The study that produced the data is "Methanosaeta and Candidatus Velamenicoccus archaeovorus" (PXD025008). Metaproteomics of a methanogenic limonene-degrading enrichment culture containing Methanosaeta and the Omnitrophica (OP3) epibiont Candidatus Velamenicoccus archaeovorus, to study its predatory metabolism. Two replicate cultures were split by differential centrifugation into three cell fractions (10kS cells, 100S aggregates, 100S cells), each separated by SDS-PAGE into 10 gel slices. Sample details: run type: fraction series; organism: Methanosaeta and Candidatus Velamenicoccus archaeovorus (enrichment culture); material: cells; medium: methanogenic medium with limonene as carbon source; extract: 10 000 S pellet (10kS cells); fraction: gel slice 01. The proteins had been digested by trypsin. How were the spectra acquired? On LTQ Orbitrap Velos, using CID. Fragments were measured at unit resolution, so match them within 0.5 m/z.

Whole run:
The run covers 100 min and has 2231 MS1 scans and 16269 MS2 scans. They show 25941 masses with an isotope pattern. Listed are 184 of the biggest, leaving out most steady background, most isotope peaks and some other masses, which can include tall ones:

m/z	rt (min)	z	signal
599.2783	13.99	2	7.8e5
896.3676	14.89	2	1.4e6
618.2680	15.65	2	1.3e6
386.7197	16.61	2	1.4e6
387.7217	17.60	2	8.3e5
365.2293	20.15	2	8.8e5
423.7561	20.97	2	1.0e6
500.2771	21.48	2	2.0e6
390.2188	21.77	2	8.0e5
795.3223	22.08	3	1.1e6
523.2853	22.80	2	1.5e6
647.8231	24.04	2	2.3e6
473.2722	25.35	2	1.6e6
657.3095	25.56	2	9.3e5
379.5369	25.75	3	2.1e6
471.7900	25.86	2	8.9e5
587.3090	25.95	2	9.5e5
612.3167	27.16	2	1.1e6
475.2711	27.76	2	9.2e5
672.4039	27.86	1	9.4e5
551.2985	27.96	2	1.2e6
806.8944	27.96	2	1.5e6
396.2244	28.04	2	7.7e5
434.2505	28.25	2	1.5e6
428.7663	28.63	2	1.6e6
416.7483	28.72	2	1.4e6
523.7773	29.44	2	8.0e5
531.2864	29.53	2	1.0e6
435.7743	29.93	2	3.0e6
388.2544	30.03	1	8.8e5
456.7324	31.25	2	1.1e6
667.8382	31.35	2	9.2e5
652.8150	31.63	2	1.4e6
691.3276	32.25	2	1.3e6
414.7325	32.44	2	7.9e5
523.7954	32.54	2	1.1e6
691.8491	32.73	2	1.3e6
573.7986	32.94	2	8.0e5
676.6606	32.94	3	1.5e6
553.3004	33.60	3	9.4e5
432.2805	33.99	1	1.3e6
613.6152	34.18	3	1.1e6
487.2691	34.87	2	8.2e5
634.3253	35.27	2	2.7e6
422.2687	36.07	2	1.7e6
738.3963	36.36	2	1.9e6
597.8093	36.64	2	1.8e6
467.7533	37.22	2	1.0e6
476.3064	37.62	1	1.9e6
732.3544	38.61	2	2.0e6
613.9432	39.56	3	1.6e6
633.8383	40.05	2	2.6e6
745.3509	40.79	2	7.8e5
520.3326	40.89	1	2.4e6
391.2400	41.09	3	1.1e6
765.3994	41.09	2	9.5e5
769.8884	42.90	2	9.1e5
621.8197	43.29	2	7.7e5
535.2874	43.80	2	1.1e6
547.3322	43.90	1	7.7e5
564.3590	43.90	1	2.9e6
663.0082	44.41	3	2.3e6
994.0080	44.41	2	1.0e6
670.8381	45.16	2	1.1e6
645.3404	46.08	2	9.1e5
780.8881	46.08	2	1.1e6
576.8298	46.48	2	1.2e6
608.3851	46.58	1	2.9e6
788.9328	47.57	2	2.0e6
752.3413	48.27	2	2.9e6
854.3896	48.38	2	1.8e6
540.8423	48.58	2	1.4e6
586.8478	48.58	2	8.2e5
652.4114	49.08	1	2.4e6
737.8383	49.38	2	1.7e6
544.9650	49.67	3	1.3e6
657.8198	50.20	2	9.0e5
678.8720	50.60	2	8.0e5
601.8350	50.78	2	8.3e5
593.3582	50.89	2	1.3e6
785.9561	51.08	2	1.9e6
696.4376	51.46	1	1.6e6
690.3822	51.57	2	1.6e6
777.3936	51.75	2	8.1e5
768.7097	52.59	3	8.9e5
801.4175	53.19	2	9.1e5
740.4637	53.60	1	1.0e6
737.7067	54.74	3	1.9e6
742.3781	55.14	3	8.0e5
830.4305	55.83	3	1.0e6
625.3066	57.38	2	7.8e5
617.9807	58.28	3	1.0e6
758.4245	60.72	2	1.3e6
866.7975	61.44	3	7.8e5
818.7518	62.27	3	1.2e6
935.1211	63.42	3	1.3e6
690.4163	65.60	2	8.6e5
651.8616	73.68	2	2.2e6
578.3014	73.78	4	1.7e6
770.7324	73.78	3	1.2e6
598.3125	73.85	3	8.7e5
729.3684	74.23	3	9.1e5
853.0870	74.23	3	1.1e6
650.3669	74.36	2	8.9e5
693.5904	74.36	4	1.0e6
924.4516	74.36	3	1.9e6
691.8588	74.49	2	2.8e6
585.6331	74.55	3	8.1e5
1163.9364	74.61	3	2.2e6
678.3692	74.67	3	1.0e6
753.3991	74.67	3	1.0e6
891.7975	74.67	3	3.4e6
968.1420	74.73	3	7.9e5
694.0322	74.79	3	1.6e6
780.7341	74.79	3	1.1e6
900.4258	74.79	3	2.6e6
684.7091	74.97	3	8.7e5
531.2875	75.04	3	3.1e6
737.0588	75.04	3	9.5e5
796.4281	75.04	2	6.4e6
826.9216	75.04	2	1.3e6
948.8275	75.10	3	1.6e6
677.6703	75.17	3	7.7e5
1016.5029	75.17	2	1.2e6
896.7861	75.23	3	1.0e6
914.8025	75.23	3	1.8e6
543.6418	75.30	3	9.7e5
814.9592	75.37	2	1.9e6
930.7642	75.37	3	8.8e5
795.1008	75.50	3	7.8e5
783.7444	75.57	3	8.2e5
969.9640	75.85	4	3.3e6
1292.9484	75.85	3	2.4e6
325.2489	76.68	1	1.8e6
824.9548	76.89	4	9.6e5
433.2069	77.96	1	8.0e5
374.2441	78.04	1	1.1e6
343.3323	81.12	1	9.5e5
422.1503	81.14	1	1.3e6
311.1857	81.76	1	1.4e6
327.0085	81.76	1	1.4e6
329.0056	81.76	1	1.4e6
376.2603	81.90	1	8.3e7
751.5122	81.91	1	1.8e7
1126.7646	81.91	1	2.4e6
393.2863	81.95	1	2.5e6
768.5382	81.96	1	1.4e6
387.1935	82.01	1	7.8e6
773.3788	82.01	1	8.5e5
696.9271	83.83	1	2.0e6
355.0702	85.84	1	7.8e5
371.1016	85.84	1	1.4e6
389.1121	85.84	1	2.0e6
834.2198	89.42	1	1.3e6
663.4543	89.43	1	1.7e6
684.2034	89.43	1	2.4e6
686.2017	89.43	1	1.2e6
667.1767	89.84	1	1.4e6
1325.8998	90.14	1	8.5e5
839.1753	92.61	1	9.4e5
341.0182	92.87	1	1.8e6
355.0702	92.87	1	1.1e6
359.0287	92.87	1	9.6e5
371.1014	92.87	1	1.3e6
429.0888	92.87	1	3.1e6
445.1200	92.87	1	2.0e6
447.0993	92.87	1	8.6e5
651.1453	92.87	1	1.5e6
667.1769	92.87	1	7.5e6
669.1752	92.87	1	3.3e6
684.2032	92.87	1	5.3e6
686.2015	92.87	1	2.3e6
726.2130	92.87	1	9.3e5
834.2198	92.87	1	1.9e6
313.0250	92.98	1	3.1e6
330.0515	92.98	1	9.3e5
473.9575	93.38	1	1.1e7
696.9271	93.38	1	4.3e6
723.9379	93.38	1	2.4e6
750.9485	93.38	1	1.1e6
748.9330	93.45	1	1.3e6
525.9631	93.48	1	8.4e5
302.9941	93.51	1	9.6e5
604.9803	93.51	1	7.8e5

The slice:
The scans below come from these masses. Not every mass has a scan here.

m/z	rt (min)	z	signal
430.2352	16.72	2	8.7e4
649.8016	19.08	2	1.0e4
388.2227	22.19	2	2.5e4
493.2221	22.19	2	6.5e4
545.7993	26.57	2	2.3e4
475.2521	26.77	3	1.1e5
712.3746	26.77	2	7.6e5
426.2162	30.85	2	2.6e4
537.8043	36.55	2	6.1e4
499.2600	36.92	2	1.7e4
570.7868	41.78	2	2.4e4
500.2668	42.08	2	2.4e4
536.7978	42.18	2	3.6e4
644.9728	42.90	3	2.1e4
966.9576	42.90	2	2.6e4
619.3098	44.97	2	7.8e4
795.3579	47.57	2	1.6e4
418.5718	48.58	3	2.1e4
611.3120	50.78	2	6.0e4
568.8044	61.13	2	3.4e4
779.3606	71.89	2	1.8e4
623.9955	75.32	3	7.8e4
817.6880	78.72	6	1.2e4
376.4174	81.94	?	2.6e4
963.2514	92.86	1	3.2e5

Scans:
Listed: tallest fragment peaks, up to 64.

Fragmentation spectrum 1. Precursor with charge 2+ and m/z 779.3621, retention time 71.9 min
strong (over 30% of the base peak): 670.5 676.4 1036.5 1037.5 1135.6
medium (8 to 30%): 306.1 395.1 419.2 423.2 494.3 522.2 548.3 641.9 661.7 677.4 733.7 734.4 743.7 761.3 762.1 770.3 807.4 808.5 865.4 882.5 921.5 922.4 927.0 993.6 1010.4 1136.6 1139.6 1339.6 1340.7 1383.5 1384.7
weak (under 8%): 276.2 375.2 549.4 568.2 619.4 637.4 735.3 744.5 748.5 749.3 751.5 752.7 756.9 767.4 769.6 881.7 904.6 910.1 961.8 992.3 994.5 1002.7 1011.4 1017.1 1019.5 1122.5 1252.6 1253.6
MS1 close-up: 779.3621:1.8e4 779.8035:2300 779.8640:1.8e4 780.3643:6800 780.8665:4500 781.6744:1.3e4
Assignments: y2 +MR at 306.1, y3 +L at 419.2, y4 +E at 548.3, y5 +Q at 676.4, y6 +M at 807.4, y7 +N at 921.5, y8 +D at 1036.5, y9 +V at 1135.6, y10²⁺ +F at 641.9, y11 +G at 1339.6, y11²⁺ at 670.5, b3 +AFG at 276.2, b4 +F at 423.2, b5 +V at 522.2, b6 +D at 637.4, b7 +N at 751.5, b8 +M at 882.5, b9 +Q at 1010.4, b10 +E at 1139.6, b11 +L at 1252.6, b12 +M at 1383.5, y7-NH3 at 904.6, y8-NH3 at 1019.5, b6-H2O at 619.4, b7-NH3 at 734.4, b8-NH3 at 865.4, b9-H2O at 992.3, b10-NH3 at 1122.5, a5 at 494.3, precursor-H2O²⁺ at 770.3, y4 isotope at 549.4, y5 isotope at 677.4, b7-NH3 isotope at 735.3, y6 isotope at 808.5, y7 isotope at 922.4, b9 isotope at 1011.4, y8 isotope at 1037.5, y9 isotope at 1136.6, b11 isotope at 1253.6, y11 isotope at 1340.7, b12 isotope at 1384.7
Shortlist:
#1 AFGFVDNMQELMR 0.99

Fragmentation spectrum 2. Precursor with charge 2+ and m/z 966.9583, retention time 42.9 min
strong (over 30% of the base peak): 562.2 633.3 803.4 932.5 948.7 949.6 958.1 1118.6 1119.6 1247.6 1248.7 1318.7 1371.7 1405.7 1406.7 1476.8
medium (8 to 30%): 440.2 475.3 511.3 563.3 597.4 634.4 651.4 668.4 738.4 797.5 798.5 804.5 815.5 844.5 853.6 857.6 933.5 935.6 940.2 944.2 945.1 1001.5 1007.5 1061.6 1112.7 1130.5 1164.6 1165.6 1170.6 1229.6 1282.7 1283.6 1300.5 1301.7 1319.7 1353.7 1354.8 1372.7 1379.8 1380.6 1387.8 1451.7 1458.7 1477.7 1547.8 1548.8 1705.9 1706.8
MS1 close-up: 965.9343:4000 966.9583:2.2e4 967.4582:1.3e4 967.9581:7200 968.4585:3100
Assignments: y3 +WNR at 475.3, y4 +S at 562.2, y5 +A at 633.3, y7 +GL at 803.4, y8 +E at 932.5, y9 +E at 1061.6, y10 +G at 1118.6, y11 +E at 1247.6, y12 +A at 1318.7, y13 +S at 1405.7, y14 +A at 1476.8, y15 +A at 1547.8, y17 +SA at 1705.9, y17²⁺ at 853.6, b9 at 815.5, b11 +GE at 1001.5, b12 +E at 1130.5, b14 +GL at 1300.5, b15 +A at 1371.7, b16 +S at 1458.7, y11-H2O at 1229.6, b5-NH3 at 440.2, b6-NH3 at 511.3, b7-H2O at 597.4, b8-H2O at 668.4, b9-H2O at 797.5, b13-NH3 at 1170.6, b14-H2O at 1282.7, b15-H2O at 1353.7, a10 or y17-H2O²⁺ at 844.5, precursor-H2O²⁺ at 958.1, y4 isotope at 563.3, y5 isotope at 634.4, b9-H2O isotope at 798.5, y7 isotope at 804.5, y8 isotope at 933.5, y10 isotope at 1119.6, y11 isotope at 1248.7, b14 isotope at 1301.7, y12 isotope at 1319.7, b15 isotope at 1372.7, y13 isotope at 1406.7, y14 isotope at 1477.7, y15 isotope at 1548.8, y17 isotope at 1706.8
Shortlist:
#1 QVSAAASAEGEEGLASWNR 0.99

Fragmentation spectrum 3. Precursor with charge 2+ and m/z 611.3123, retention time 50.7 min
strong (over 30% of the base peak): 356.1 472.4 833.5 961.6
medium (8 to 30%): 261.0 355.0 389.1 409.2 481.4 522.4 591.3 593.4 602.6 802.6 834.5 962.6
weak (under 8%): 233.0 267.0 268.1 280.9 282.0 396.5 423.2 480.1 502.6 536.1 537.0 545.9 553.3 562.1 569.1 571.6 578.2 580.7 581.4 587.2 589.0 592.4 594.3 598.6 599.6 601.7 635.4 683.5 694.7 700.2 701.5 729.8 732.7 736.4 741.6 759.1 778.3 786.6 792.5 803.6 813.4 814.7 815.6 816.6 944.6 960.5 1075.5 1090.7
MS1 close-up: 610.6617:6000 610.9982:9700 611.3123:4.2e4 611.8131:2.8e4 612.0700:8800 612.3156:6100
Assignments: y3 +FDK at 409.2, y4 +L at 522.4, y5 +L at 635.4, y6 +T at 736.4, y7 +P at 833.5, y8 +Q at 961.6, y8²⁺ at 481.4, y9 +E at 1090.7, b2 +ME at 261.0, b3 +Q at 389.1, b5 +PT at 587.2, b6 +L at 700.2, b7 +L at 813.4, b8 +F at 960.5, b9 +D at 1075.5, y8-NH3 at 944.6, y8-H2O²⁺ at 472.4, a2 at 233.0, precursor-H2O²⁺ at 602.6, y7 isotope at 834.5, y8 isotope at 962.6
Shortlist:
#1 MEQPTLLFDK 0.99

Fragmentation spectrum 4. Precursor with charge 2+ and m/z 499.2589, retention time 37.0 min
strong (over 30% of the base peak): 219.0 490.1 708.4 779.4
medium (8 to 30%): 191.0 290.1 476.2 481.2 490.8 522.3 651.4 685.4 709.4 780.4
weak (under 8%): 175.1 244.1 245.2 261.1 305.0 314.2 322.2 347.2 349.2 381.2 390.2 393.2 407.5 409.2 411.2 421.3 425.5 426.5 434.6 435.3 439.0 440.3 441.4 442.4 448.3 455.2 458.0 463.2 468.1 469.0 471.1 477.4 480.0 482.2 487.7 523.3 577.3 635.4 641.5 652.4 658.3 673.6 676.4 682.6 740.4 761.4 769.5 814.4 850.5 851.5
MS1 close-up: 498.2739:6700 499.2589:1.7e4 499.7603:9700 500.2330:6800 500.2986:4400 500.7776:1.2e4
Assignments: y1 +R at 175.1, y2 +F at 322.2, y3 +V at 421.3, y4 +T at 522.3, y5 +E at 651.4, y6 +G at 708.4, y7 +A at 779.4, y7²⁺ at 390.2, y8 +A at 850.5, b2 +FA at 219.0, b3 +A at 290.1, b4 +G at 347.2, b5 +E at 476.2, b6 +T at 577.3, b7 +V at 676.4, y7-H2O at 761.4, b7-H2O at 658.3, a2 at 191.0, precursor-H2O²⁺ at 490.1, b5 isotope at 477.4, y4 isotope at 523.3, y5 isotope at 652.4, y6 isotope at 709.4, y7 isotope at 780.4, y8 isotope at 851.5
Shortlist:
#1 FAAGETVFR 0.99

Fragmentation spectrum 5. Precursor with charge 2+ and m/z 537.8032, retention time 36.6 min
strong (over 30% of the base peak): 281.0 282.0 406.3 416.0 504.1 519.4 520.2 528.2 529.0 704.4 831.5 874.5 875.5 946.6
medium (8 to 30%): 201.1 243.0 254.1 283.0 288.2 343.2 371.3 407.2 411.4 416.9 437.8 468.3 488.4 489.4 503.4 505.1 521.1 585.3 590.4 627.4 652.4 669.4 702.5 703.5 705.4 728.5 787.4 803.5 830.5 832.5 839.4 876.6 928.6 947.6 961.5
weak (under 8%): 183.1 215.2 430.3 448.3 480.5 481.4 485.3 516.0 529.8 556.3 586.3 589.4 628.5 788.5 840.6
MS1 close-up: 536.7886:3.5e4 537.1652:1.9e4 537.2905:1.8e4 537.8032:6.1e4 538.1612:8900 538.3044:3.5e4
Assignments: y3 +MQK at 406.3, y4 +I at 519.4, y5 +A at 590.4, y6 +N at 704.4, y7 +V at 803.5, y8 +A at 874.5, y8²⁺ at 437.8, y9 +S at 961.5, b2 +LS at 201.1, b4 +AV at 371.3, b5 +N at 485.3, b6 +A at 556.3, b7 +I at 669.4, b9 +MQ at 928.6, b2-H2O at 183.1, b3-H2O at 254.1, b5-NH3 at 468.3, b7-NH3 at 652.4, a4 at 343.2, precursor-H2O²⁺ at 529.0, y3 isotope at 407.2, y6 isotope at 705.4, y8 isotope at 875.5
Shortlist:
#1 LSAVNAIMQK 0.99

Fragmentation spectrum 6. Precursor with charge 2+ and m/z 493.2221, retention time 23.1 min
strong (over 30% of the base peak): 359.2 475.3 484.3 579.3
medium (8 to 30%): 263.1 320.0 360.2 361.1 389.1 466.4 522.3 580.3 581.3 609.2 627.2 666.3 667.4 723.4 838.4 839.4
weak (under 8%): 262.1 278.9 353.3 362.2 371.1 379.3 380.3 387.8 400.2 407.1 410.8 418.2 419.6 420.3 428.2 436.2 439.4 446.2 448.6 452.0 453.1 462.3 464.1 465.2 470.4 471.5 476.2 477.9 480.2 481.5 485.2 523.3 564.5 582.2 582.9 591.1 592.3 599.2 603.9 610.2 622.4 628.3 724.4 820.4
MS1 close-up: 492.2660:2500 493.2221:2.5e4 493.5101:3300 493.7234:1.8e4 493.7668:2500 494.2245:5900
Assignments: y2 +SR at 262.1, y3 +P at 359.2, y4 +Y at 522.3, y5 +G at 579.3, y6 +S at 666.3, y7 +G at 723.4, y8 +D at 838.4, b2 +FD at 263.1, b4 +GS at 407.1, b5 +G at 464.1, b6 +Y at 627.2, y8-H2O at 820.4, b4-H2O at 389.1, b5-H2O at 446.2, b6-H2O at 609.2, a5 at 436.2, precursor-H2O²⁺ at 484.3, y3 isotope at 360.2, y4 isotope at 523.3, y5 isotope at 580.3, b6-H2O isotope at 610.2, b6 isotope at 628.3, y6 isotope at 667.4, y8 isotope at 839.4
Shortlist:
#1 FDGSGYPSR 0.99

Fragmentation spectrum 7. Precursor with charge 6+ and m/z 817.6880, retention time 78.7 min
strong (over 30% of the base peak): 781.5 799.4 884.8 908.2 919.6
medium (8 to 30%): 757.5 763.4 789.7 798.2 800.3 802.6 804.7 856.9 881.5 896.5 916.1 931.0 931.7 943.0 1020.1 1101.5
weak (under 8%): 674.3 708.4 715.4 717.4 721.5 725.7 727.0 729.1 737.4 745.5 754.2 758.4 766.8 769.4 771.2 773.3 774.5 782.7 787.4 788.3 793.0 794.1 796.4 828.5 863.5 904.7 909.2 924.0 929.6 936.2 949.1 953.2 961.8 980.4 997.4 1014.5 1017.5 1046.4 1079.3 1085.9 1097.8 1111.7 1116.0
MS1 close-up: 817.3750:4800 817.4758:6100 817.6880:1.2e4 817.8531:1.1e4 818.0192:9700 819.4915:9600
Assignments: -
Shortlist: none found

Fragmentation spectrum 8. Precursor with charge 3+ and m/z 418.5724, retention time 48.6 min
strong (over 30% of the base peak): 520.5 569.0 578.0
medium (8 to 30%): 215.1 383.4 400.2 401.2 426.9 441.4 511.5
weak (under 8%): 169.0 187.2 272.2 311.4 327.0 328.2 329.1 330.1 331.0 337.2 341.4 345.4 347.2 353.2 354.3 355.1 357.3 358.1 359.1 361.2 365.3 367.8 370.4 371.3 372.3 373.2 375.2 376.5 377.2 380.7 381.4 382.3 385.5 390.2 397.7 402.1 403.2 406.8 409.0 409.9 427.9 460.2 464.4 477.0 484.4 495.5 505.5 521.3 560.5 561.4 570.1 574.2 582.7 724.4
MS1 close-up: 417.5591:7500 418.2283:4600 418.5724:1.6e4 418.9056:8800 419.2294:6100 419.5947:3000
Assignments: y4 at 484.4, y5²⁺ +H at 311.4, y6²⁺ +I at 367.8, y7²⁺ +F at 441.4, y8²⁺ +A at 477.0, y9²⁺ +S at 520.5, y10²⁺ +D at 578.0, b2 +VD at 215.1, b4 +SA at 373.2, y9-H2O²⁺ at 511.5, y10-H2O²⁺ at 569.0, b4-H2O at 355.1
Shortlist:
#1 VDSAFIHLVPR 0.99

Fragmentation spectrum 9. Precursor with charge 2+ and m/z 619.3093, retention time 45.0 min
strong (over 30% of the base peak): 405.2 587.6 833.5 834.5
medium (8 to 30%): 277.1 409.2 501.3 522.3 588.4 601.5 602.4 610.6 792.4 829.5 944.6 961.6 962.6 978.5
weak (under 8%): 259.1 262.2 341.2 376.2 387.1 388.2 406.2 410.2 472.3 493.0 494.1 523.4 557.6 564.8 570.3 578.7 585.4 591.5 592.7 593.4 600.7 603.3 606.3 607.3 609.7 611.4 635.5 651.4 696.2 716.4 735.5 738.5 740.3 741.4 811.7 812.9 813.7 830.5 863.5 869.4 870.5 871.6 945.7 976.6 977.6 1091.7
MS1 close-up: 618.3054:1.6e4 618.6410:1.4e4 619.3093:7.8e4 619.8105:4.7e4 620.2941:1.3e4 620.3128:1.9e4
Against scan 3, the neutral mass is about 15.99 Da heavier. Shared peaks include that scan's y3, y4, y5, y7 and y8. Moved by the same mass: scan 3's b2 to 277.1, b3 to 405.2, b6 to 716.4, b7 to 829.5, b8 to 976.6.
Assignments: y2 +DK at 262.2, y3 +F at 409.2, y4 +L at 522.3, y5 +L at 635.5, y7 +PT at 833.5, y8 +Q at 961.6, b2 +M[+15.9949]E at 277.1, b3 +Q at 405.2, b6 +PTL at 716.4, b7 +L at 829.5, b8 +F at 976.6, b9 +D at 1091.7, y8-NH3 at 944.6, b2-H2O at 259.1, b3-H2O at 387.1, b3-NH3 at 388.2, precursor-H2O²⁺ at 610.6, b3 isotope at 406.2, y3 isotope at 410.2, y4 isotope at 523.4, b7 isotope at 830.5, y7 isotope at 834.5, y8-NH3 isotope at 945.7, y8 isotope at 962.6, b8 isotope at 977.6
Shortlist:
#1 M[+15.9949]EQPTLLFDK 0.99

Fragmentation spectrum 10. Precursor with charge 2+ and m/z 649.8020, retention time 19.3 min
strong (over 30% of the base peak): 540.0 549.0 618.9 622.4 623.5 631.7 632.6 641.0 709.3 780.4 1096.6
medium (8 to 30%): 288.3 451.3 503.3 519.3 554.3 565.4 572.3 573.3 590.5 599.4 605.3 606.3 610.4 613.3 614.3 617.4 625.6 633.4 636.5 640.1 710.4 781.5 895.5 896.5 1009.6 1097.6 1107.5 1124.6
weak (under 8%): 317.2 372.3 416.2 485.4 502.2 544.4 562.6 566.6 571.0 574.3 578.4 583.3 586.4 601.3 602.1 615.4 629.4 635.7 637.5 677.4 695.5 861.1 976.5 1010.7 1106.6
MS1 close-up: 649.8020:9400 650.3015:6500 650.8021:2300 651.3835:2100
Assignments: y2 +IR at 288.3, y3 +Y at 451.3, y4 +N at 565.4, y5 +G at 622.4, y6 +S at 709.3, y7 +A at 780.4, y8 +D at 895.5, y9 +N at 1009.6, y10 +S at 1096.6, y10²⁺ at 549.0, y11²⁺ +T at 599.4, b5 at 519.3, b7 +AS at 677.4, b11 at 1124.6, y5-NH3 at 605.3, b5-NH3 at 502.2, b6-H2O at 572.3, b6-NH3 at 573.3, b11-H2O at 1106.6, b11-NH3 at 1107.5, y11-H2O²⁺ or b6 at 590.5, precursor-H2O²⁺ at 641.0, y5 isotope at 623.5, y6 isotope at 710.4, y7 isotope at 781.5, y8 isotope at 896.5, y9 isotope at 1010.7, y10 isotope at 1097.6
Shortlist:
#1 TTSNDASGNYIR 0.99

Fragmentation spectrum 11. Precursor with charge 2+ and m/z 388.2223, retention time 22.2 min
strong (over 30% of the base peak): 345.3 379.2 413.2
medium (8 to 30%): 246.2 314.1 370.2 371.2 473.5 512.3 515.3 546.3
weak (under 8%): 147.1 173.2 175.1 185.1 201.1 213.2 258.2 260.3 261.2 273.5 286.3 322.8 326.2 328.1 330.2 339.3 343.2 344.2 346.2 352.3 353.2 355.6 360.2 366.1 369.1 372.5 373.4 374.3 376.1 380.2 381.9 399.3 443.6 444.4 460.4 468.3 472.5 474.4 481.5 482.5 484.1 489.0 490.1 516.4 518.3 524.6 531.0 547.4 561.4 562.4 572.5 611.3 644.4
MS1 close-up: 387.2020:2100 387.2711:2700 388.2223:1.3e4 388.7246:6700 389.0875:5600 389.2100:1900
Assignments: y1 +K at 147.1, y2 +V at 246.2, y3 +V at 345.3, y4 +V at 444.4, y5 +A at 515.3, b3-H2O at 314.1, b4-H2O at 413.2, b5-H2O at 512.3, b6-H2O at 611.3, precursor-H2O²⁺ at 379.2, y5 isotope at 516.4
Shortlist:
#1 EMAVVVK 0.80

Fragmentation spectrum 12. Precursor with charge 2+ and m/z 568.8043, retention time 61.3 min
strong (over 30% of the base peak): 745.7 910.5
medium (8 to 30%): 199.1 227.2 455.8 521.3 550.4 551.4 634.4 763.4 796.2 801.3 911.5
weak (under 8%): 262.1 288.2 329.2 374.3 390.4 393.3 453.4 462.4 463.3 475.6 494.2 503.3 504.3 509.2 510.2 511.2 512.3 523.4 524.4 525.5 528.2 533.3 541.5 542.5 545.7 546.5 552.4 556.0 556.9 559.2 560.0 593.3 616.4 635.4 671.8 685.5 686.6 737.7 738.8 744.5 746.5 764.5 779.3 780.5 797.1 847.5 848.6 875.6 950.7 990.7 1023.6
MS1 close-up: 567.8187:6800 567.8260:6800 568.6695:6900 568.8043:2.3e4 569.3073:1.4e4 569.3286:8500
Assignments: y3 +MDK at 393.3, y4 +Q at 521.3, y5 +L at 634.4, y6 +E at 763.4, y7 +F at 910.5, y7²⁺ at 455.8, y8 +L at 1023.6, b2 +LL at 227.2, b3 +F at 374.3, b6 +ELQ at 744.5, b7 +M at 875.6, b8 +D at 990.7, a2 at 199.1, a7 at 847.5, y5 isotope at 635.4, y6 isotope at 764.5, y7 isotope at 911.5
Shortlist:
#1 LLFELQMDK 0.99

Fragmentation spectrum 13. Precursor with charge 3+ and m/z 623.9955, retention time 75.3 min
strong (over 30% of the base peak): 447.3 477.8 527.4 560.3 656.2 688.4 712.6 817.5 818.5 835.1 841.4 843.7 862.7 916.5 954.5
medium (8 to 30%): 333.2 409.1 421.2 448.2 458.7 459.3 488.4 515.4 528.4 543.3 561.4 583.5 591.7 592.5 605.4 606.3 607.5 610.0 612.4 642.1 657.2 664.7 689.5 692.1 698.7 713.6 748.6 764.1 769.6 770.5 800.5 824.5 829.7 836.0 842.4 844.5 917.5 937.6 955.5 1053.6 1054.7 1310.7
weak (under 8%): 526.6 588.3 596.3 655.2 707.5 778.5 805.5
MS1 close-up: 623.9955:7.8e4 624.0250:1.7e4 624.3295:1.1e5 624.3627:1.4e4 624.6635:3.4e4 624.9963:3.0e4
Assignments: y2 +WK at 333.2, y3 +N at 447.3, y4 +I at 560.3, y5 +Q at 688.4, y6 +E at 817.5, y7 +V at 916.5, y8²⁺ +L at 515.4, y11²⁺ +INA at 664.7, y14²⁺ +NDE at 843.7, b5 at 543.3, b7 +IN at 770.5, b8 +A at 841.4, b8²⁺ at 421.2, b9 +L at 954.5, b9²⁺ at 477.8, b10 +V at 1053.6, b10²⁺ at 527.4, b11²⁺ +E at 591.7, b12 +Q at 1310.7, b12²⁺ at 656.2, b13²⁺ +I at 712.6, b14²⁺ +N at 769.6, b15²⁺ +W at 862.7, y6-NH3 at 800.5, y3 isotope at 448.2, y4 isotope at 561.4, y5 isotope at 689.5, y6 isotope at 818.5, b8 isotope at 842.4, y7 isotope at 917.5, b9 isotope at 955.5, b10 isotope at 1054.7
Shortlist:
#1 ALNDEINALVEQINWK 0.99

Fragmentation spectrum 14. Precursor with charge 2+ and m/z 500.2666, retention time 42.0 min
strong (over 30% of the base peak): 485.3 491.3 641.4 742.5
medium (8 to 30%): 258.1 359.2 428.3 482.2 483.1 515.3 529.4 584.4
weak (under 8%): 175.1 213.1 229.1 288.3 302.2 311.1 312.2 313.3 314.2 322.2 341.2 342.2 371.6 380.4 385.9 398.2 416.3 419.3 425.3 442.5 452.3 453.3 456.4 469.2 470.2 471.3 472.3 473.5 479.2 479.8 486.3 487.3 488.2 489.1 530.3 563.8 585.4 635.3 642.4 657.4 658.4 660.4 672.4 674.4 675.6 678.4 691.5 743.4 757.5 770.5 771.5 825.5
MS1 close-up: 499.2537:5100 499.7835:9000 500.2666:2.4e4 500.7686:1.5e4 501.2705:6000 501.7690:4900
Assignments: y1 +R at 175.1, y2 +F at 322.2, y3 +Y at 485.3, y4 +V at 584.4, y5 +G at 641.4, y6 +T at 742.5, y7²⁺ +L at 428.3, b3 +SGL at 258.1, b4 +T at 359.2, b5 +G at 416.3, b6 +V at 515.3, b7 +Y at 678.4, b8 +F at 825.5, b4-H2O at 341.2, b5-H2O at 398.2, b7-H2O at 660.4, a6 at 487.3, precursor-H2O²⁺ at 491.3, y3 isotope at 486.3, y4 isotope at 585.4, y5 isotope at 642.4, y6 isotope at 743.4
Shortlist:
#1 SGLTGVYFR 0.99

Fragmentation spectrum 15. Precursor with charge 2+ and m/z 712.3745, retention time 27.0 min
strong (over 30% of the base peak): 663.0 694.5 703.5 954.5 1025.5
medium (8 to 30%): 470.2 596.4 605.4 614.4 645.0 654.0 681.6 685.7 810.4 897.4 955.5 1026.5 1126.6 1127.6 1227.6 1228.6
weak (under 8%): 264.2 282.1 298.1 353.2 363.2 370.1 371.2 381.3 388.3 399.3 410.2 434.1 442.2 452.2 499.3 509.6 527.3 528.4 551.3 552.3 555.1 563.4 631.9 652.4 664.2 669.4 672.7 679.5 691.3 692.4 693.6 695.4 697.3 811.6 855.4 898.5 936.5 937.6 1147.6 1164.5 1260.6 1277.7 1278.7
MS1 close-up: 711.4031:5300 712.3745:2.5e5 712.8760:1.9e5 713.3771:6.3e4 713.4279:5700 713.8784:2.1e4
Assignments: y3 +QIK at 388.3, y4 +Y at 551.3, y5 +T at 652.4, y7 +TG at 810.4, y8 +S at 897.4, y9 +G at 954.5, y10 +A at 1025.5, y11 +T at 1126.6, y12 +T at 1227.6, y13²⁺ +P at 663.0, b3 +VPT at 298.1, b4 +T at 399.3, b5 +A at 470.2, b6 +G at 527.3, b7 +S at 614.4, b12 at 1164.5, b13 +I at 1277.7, y9-H2O at 936.5, y12-H2O²⁺ at 605.4, y13-H2O²⁺ at 654.0, b4-H2O at 381.3, b5-H2O at 452.2, b7-H2O at 596.4, b8-H2O at 697.3, b10-H2O at 855.4, b12-NH3 at 1147.6, b13-NH3 at 1260.6, a5 at 442.2, a6 at 499.3, precursor-H2O²⁺ at 703.5, y4 isotope at 552.3, y7 isotope at 811.6, y8 isotope at 898.5, y9 isotope at 955.5, y10 isotope at 1026.5, y11 isotope at 1127.6, y12 isotope at 1228.6, b13 isotope at 1278.7
Shortlist:
#1 VPTTAGSTGTYQIK 0.99

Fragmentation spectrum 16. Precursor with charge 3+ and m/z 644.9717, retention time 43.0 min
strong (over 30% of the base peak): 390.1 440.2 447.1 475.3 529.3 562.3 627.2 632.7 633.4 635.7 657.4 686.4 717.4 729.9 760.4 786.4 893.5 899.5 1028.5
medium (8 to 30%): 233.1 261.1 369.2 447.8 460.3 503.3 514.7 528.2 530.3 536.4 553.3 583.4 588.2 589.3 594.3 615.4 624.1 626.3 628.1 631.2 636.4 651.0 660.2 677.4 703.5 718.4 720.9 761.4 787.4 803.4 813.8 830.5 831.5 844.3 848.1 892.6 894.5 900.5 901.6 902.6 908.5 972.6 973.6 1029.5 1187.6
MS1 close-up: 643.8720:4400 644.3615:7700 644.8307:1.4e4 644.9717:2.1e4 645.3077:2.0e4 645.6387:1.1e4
Same neutral mass as scan 2, at another charge and at about the same time. Recurring here: scan 2's y3, y4, y5 and y7.
Assignments: y3 +WNR at 475.3, y4 +S at 562.3, y5 +A at 633.4, y7 +GL at 803.4, y12²⁺ at 660.2, y13²⁺ +S at 703.5, b6 at 528.2, b7 +S at 615.4, b13 at 1187.6, b13²⁺ at 594.3, b16²⁺ +LAS at 729.9, y7-NH3 at 786.4, b4-NH3 at 369.2, b5-NH3 at 440.2, b15-H2O²⁺ at 677.4, b16-H2O²⁺ at 720.9, b14²⁺ or y12-H2O²⁺ at 651.0, b8 or b15²⁺ at 686.4, y7-NH3 isotope at 787.4
Shortlist:
#1 QVSAAASAEGEEGLASWNR 0.99

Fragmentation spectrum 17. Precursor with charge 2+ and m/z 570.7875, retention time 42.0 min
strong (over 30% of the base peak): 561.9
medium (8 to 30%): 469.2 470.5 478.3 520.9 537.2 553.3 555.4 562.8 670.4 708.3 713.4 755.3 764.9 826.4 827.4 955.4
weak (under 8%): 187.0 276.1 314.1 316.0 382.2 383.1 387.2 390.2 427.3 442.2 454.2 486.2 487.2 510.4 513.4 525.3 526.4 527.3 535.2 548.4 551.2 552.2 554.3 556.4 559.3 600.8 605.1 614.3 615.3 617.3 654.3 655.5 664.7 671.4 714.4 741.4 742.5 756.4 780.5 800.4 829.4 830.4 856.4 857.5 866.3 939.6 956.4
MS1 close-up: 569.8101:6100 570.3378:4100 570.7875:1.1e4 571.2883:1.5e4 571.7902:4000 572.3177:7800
Assignments: -
Shortlist: no peptide assigned

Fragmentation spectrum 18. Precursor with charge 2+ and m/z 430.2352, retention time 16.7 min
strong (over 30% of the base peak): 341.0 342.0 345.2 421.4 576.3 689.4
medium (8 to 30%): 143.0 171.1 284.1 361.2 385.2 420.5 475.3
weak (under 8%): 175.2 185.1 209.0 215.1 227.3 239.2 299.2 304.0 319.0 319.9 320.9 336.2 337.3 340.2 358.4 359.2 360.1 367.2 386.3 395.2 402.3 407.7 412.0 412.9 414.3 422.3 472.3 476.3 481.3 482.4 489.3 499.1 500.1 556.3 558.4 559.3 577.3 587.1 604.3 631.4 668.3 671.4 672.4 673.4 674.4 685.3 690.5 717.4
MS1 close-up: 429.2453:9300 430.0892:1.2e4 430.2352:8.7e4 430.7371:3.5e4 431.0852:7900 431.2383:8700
Assignments: y1 +R at 175.2, y3 +GE at 361.2, y4 +N at 475.3, y5 +T at 576.3, y6 +I at 689.4, y6²⁺ at 345.2, b2 +GI at 171.1, b3 +I at 284.1, b4 +T at 385.2, y5-NH3 at 559.3, y6-NH3 at 672.4, y6-H2O²⁺ at 336.2, b5-H2O at 481.3, a2 at 143.0, precursor-H2O²⁺ at 421.4, b4 isotope at 386.3, y4 isotope at 476.3, b5-H2O isotope at 482.4, y5 isotope at 577.3, y6 isotope at 690.5
Shortlist:
#1 GIITNGER 0.99

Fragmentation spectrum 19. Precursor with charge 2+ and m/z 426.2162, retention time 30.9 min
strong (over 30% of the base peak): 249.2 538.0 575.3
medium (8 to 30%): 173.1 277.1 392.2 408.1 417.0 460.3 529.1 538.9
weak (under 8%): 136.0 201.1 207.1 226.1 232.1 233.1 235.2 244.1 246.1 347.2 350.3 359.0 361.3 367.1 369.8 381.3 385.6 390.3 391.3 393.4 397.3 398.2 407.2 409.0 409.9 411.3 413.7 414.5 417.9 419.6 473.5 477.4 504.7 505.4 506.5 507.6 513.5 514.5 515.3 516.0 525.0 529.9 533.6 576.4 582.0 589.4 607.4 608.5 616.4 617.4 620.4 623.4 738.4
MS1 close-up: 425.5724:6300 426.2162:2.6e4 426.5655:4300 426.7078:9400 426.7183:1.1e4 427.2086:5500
Assignments: y2 +GR at 232.1, y3 +D at 347.2, y4 +I at 460.3, y5 +D at 575.3, y6 +Y at 738.4, b2 +LY at 277.1, b3 +D at 392.2, b4 +I at 505.4, b5 +D at 620.4, a2 at 249.2, precursor-H2O²⁺ at 417.0, imm(Y) at 136.0, b3 isotope at 393.4, y5 isotope at 576.4
Shortlist:
#1 LYDIDGR 0.98

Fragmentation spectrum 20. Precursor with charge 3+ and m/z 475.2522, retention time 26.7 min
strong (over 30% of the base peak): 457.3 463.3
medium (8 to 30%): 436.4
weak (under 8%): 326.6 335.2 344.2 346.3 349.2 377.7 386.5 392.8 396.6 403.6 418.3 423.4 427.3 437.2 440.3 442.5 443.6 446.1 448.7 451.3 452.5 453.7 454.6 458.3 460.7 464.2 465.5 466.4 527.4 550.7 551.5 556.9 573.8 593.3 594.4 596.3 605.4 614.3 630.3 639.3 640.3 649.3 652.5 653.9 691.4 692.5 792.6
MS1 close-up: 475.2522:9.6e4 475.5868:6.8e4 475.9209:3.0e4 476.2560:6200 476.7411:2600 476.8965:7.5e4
Assignments: y6-H2O at 691.4, y12-H2O²⁺ at 605.4, y13-H2O²⁺ at 653.9, b7-H2O at 596.3, b8-H2O²⁺ at 349.2, y6-H2O isotope at 692.5
Shortlist:
#1 VPTTAGSTGTYQIK 0.90

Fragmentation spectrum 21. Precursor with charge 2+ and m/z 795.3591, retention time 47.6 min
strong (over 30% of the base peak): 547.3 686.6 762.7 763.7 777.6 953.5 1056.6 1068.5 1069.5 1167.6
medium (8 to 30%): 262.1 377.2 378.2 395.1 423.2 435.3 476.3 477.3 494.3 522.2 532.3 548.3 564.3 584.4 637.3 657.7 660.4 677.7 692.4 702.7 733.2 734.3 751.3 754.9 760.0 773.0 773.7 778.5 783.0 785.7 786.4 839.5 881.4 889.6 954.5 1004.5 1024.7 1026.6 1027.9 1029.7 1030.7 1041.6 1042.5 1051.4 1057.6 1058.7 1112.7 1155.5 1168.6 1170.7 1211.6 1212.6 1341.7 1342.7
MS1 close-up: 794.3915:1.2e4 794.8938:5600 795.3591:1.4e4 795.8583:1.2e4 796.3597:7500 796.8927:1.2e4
Relative to scan 1, this peptide measures about 31.99 Da heavier. Recurring here: scan 1's b4, b5 and b6. Moved by the same mass, divided by the ion's charge: that scan's y6 to 839.5, y7 to 953.5, y8 to 1068.5, y9 to 1167.6, y11²⁺ to 686.6.
Assignments: y3 +LM[+15.9949]R at 435.3, y4 +E at 564.3, y5 +Q at 692.4, y6 +M[+15.9949] at 839.5, y7 +N at 953.5, y8 +D at 1068.5, y9 +V at 1167.6, y9²⁺ at 584.4, y11²⁺ +GF at 686.6, y12²⁺ +F at 760.0, b4 at 423.2, b5 +V at 522.2, b6 +D at 637.3, b9 +NM[+15.9949]Q at 1026.6, b10 +E at 1155.5, y4-NH3 at 547.3, y8-NH3 at 1051.4, b7-NH3 at 734.3, b8-NH3 at 881.4, a5 at 494.3, precursor-H2O²⁺ at 786.4, y4-NH3 isotope at 548.3, y7 isotope at 954.5, y8 isotope at 1069.5, y9 isotope at 1168.6
Shortlist:
#1 AFGFVDNM[+15.9949]QELM[+15.9949]R 0.99

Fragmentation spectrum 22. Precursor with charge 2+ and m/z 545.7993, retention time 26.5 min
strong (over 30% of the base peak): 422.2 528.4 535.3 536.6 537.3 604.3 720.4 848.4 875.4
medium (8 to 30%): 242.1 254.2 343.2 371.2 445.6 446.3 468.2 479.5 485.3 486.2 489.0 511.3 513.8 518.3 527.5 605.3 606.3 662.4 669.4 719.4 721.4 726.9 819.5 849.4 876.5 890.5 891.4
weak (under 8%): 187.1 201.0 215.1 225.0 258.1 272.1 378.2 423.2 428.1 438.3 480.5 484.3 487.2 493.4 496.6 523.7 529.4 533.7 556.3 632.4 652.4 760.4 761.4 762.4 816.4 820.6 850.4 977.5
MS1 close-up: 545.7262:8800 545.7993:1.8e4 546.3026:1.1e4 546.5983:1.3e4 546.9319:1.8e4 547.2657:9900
Relative to scan 5, this peptide measures about 15.99 Da heavier. The peaks in common include that scan's b2, b4, b5, b6 and b7. Moved by the same mass: scan 5's y3 to 422.2, y4 to 535.3, y5 to 606.3, y6 to 720.4, y7 to 819.5.
Assignments: y3 +M[+15.9949]QK at 422.2, y4 +I at 535.3, y5 +A at 606.3, y6 +N at 720.4, y7 +V at 819.5, y8 +A at 890.5, y9 +S at 977.5, b2 +LS at 201.0, b3 +A at 272.1, b4 +V at 371.2, b5 +N at 485.3, b6 +A at 556.3, b7 +I at 669.4, b8 +M[+15.9949] at 816.4, y2-NH3 at 258.1, y4-NH3 at 518.3, b3-H2O at 254.2, b5-NH3 at 468.2, b7-NH3 at 652.4, a4 at 343.2, precursor-H2O²⁺ at 536.6, y3 isotope at 423.2, y6 isotope at 721.4, y7 isotope at 820.6, y8 isotope at 891.4
Shortlist:
#1 LSAVNAIM[+15.9949]QK 0.99

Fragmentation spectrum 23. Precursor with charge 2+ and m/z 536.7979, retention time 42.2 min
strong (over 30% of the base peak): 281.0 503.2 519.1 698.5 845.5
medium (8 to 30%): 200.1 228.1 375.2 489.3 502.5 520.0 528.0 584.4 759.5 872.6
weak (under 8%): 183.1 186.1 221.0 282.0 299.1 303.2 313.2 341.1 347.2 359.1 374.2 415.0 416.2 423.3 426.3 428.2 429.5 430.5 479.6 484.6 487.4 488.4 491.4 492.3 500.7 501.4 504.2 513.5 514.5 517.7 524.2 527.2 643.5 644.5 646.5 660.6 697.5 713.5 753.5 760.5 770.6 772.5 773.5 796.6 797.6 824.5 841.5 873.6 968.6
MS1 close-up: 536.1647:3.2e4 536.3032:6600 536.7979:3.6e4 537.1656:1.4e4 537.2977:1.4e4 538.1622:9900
Assignments: y3 +AGR at 303.2, y5 +AL at 487.4, y6 +P at 584.4, y7 +N at 698.5, y8 +F at 845.5, y8²⁺ at 423.3, b2 +NI at 228.1, b3 +F at 375.2, b4 +N at 489.3, b7 +PAL at 770.6, b8 +A at 841.5, b7-NH3 at 753.5, b8-NH3 at 824.5, a2 at 200.1, precursor-H2O²⁺ at 528.0
Shortlist:
#1 NIFNPALAGR 0.99

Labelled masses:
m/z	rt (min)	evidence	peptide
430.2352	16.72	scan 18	GIITNGER
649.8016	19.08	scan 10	TTSNDASGNYIR
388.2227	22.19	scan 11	EMAVVVK (uncertain)
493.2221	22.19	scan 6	FDGSGYPSR
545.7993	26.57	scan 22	LSAVNAIM[+15.9949]QK
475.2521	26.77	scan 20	VPTTAGSTGTYQIK
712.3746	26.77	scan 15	VPTTAGSTGTYQIK
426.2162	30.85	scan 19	LYDIDGR
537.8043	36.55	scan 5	LSAVNAIMQK
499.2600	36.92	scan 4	FAAGETVFR
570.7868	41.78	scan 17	unlabelled
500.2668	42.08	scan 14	SGLTGVYFR
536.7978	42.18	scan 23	NIFNPALAGR
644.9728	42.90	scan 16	QVSAAASAEGEEGLASWNR
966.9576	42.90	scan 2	QVSAAASAEGEEGLASWNR
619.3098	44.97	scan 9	M[+15.9949]EQPTLLFDK
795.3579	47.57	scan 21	AFGFVDNM[+15.9949]QELM[+15.9949]R
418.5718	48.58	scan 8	VDSAFIHLVPR
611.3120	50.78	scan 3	MEQPTLLFDK
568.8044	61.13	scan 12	LLFELQMDK
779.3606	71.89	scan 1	AFGFVDNMQELMR
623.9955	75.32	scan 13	ALNDEINALVEQINWK
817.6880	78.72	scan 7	unlabelled
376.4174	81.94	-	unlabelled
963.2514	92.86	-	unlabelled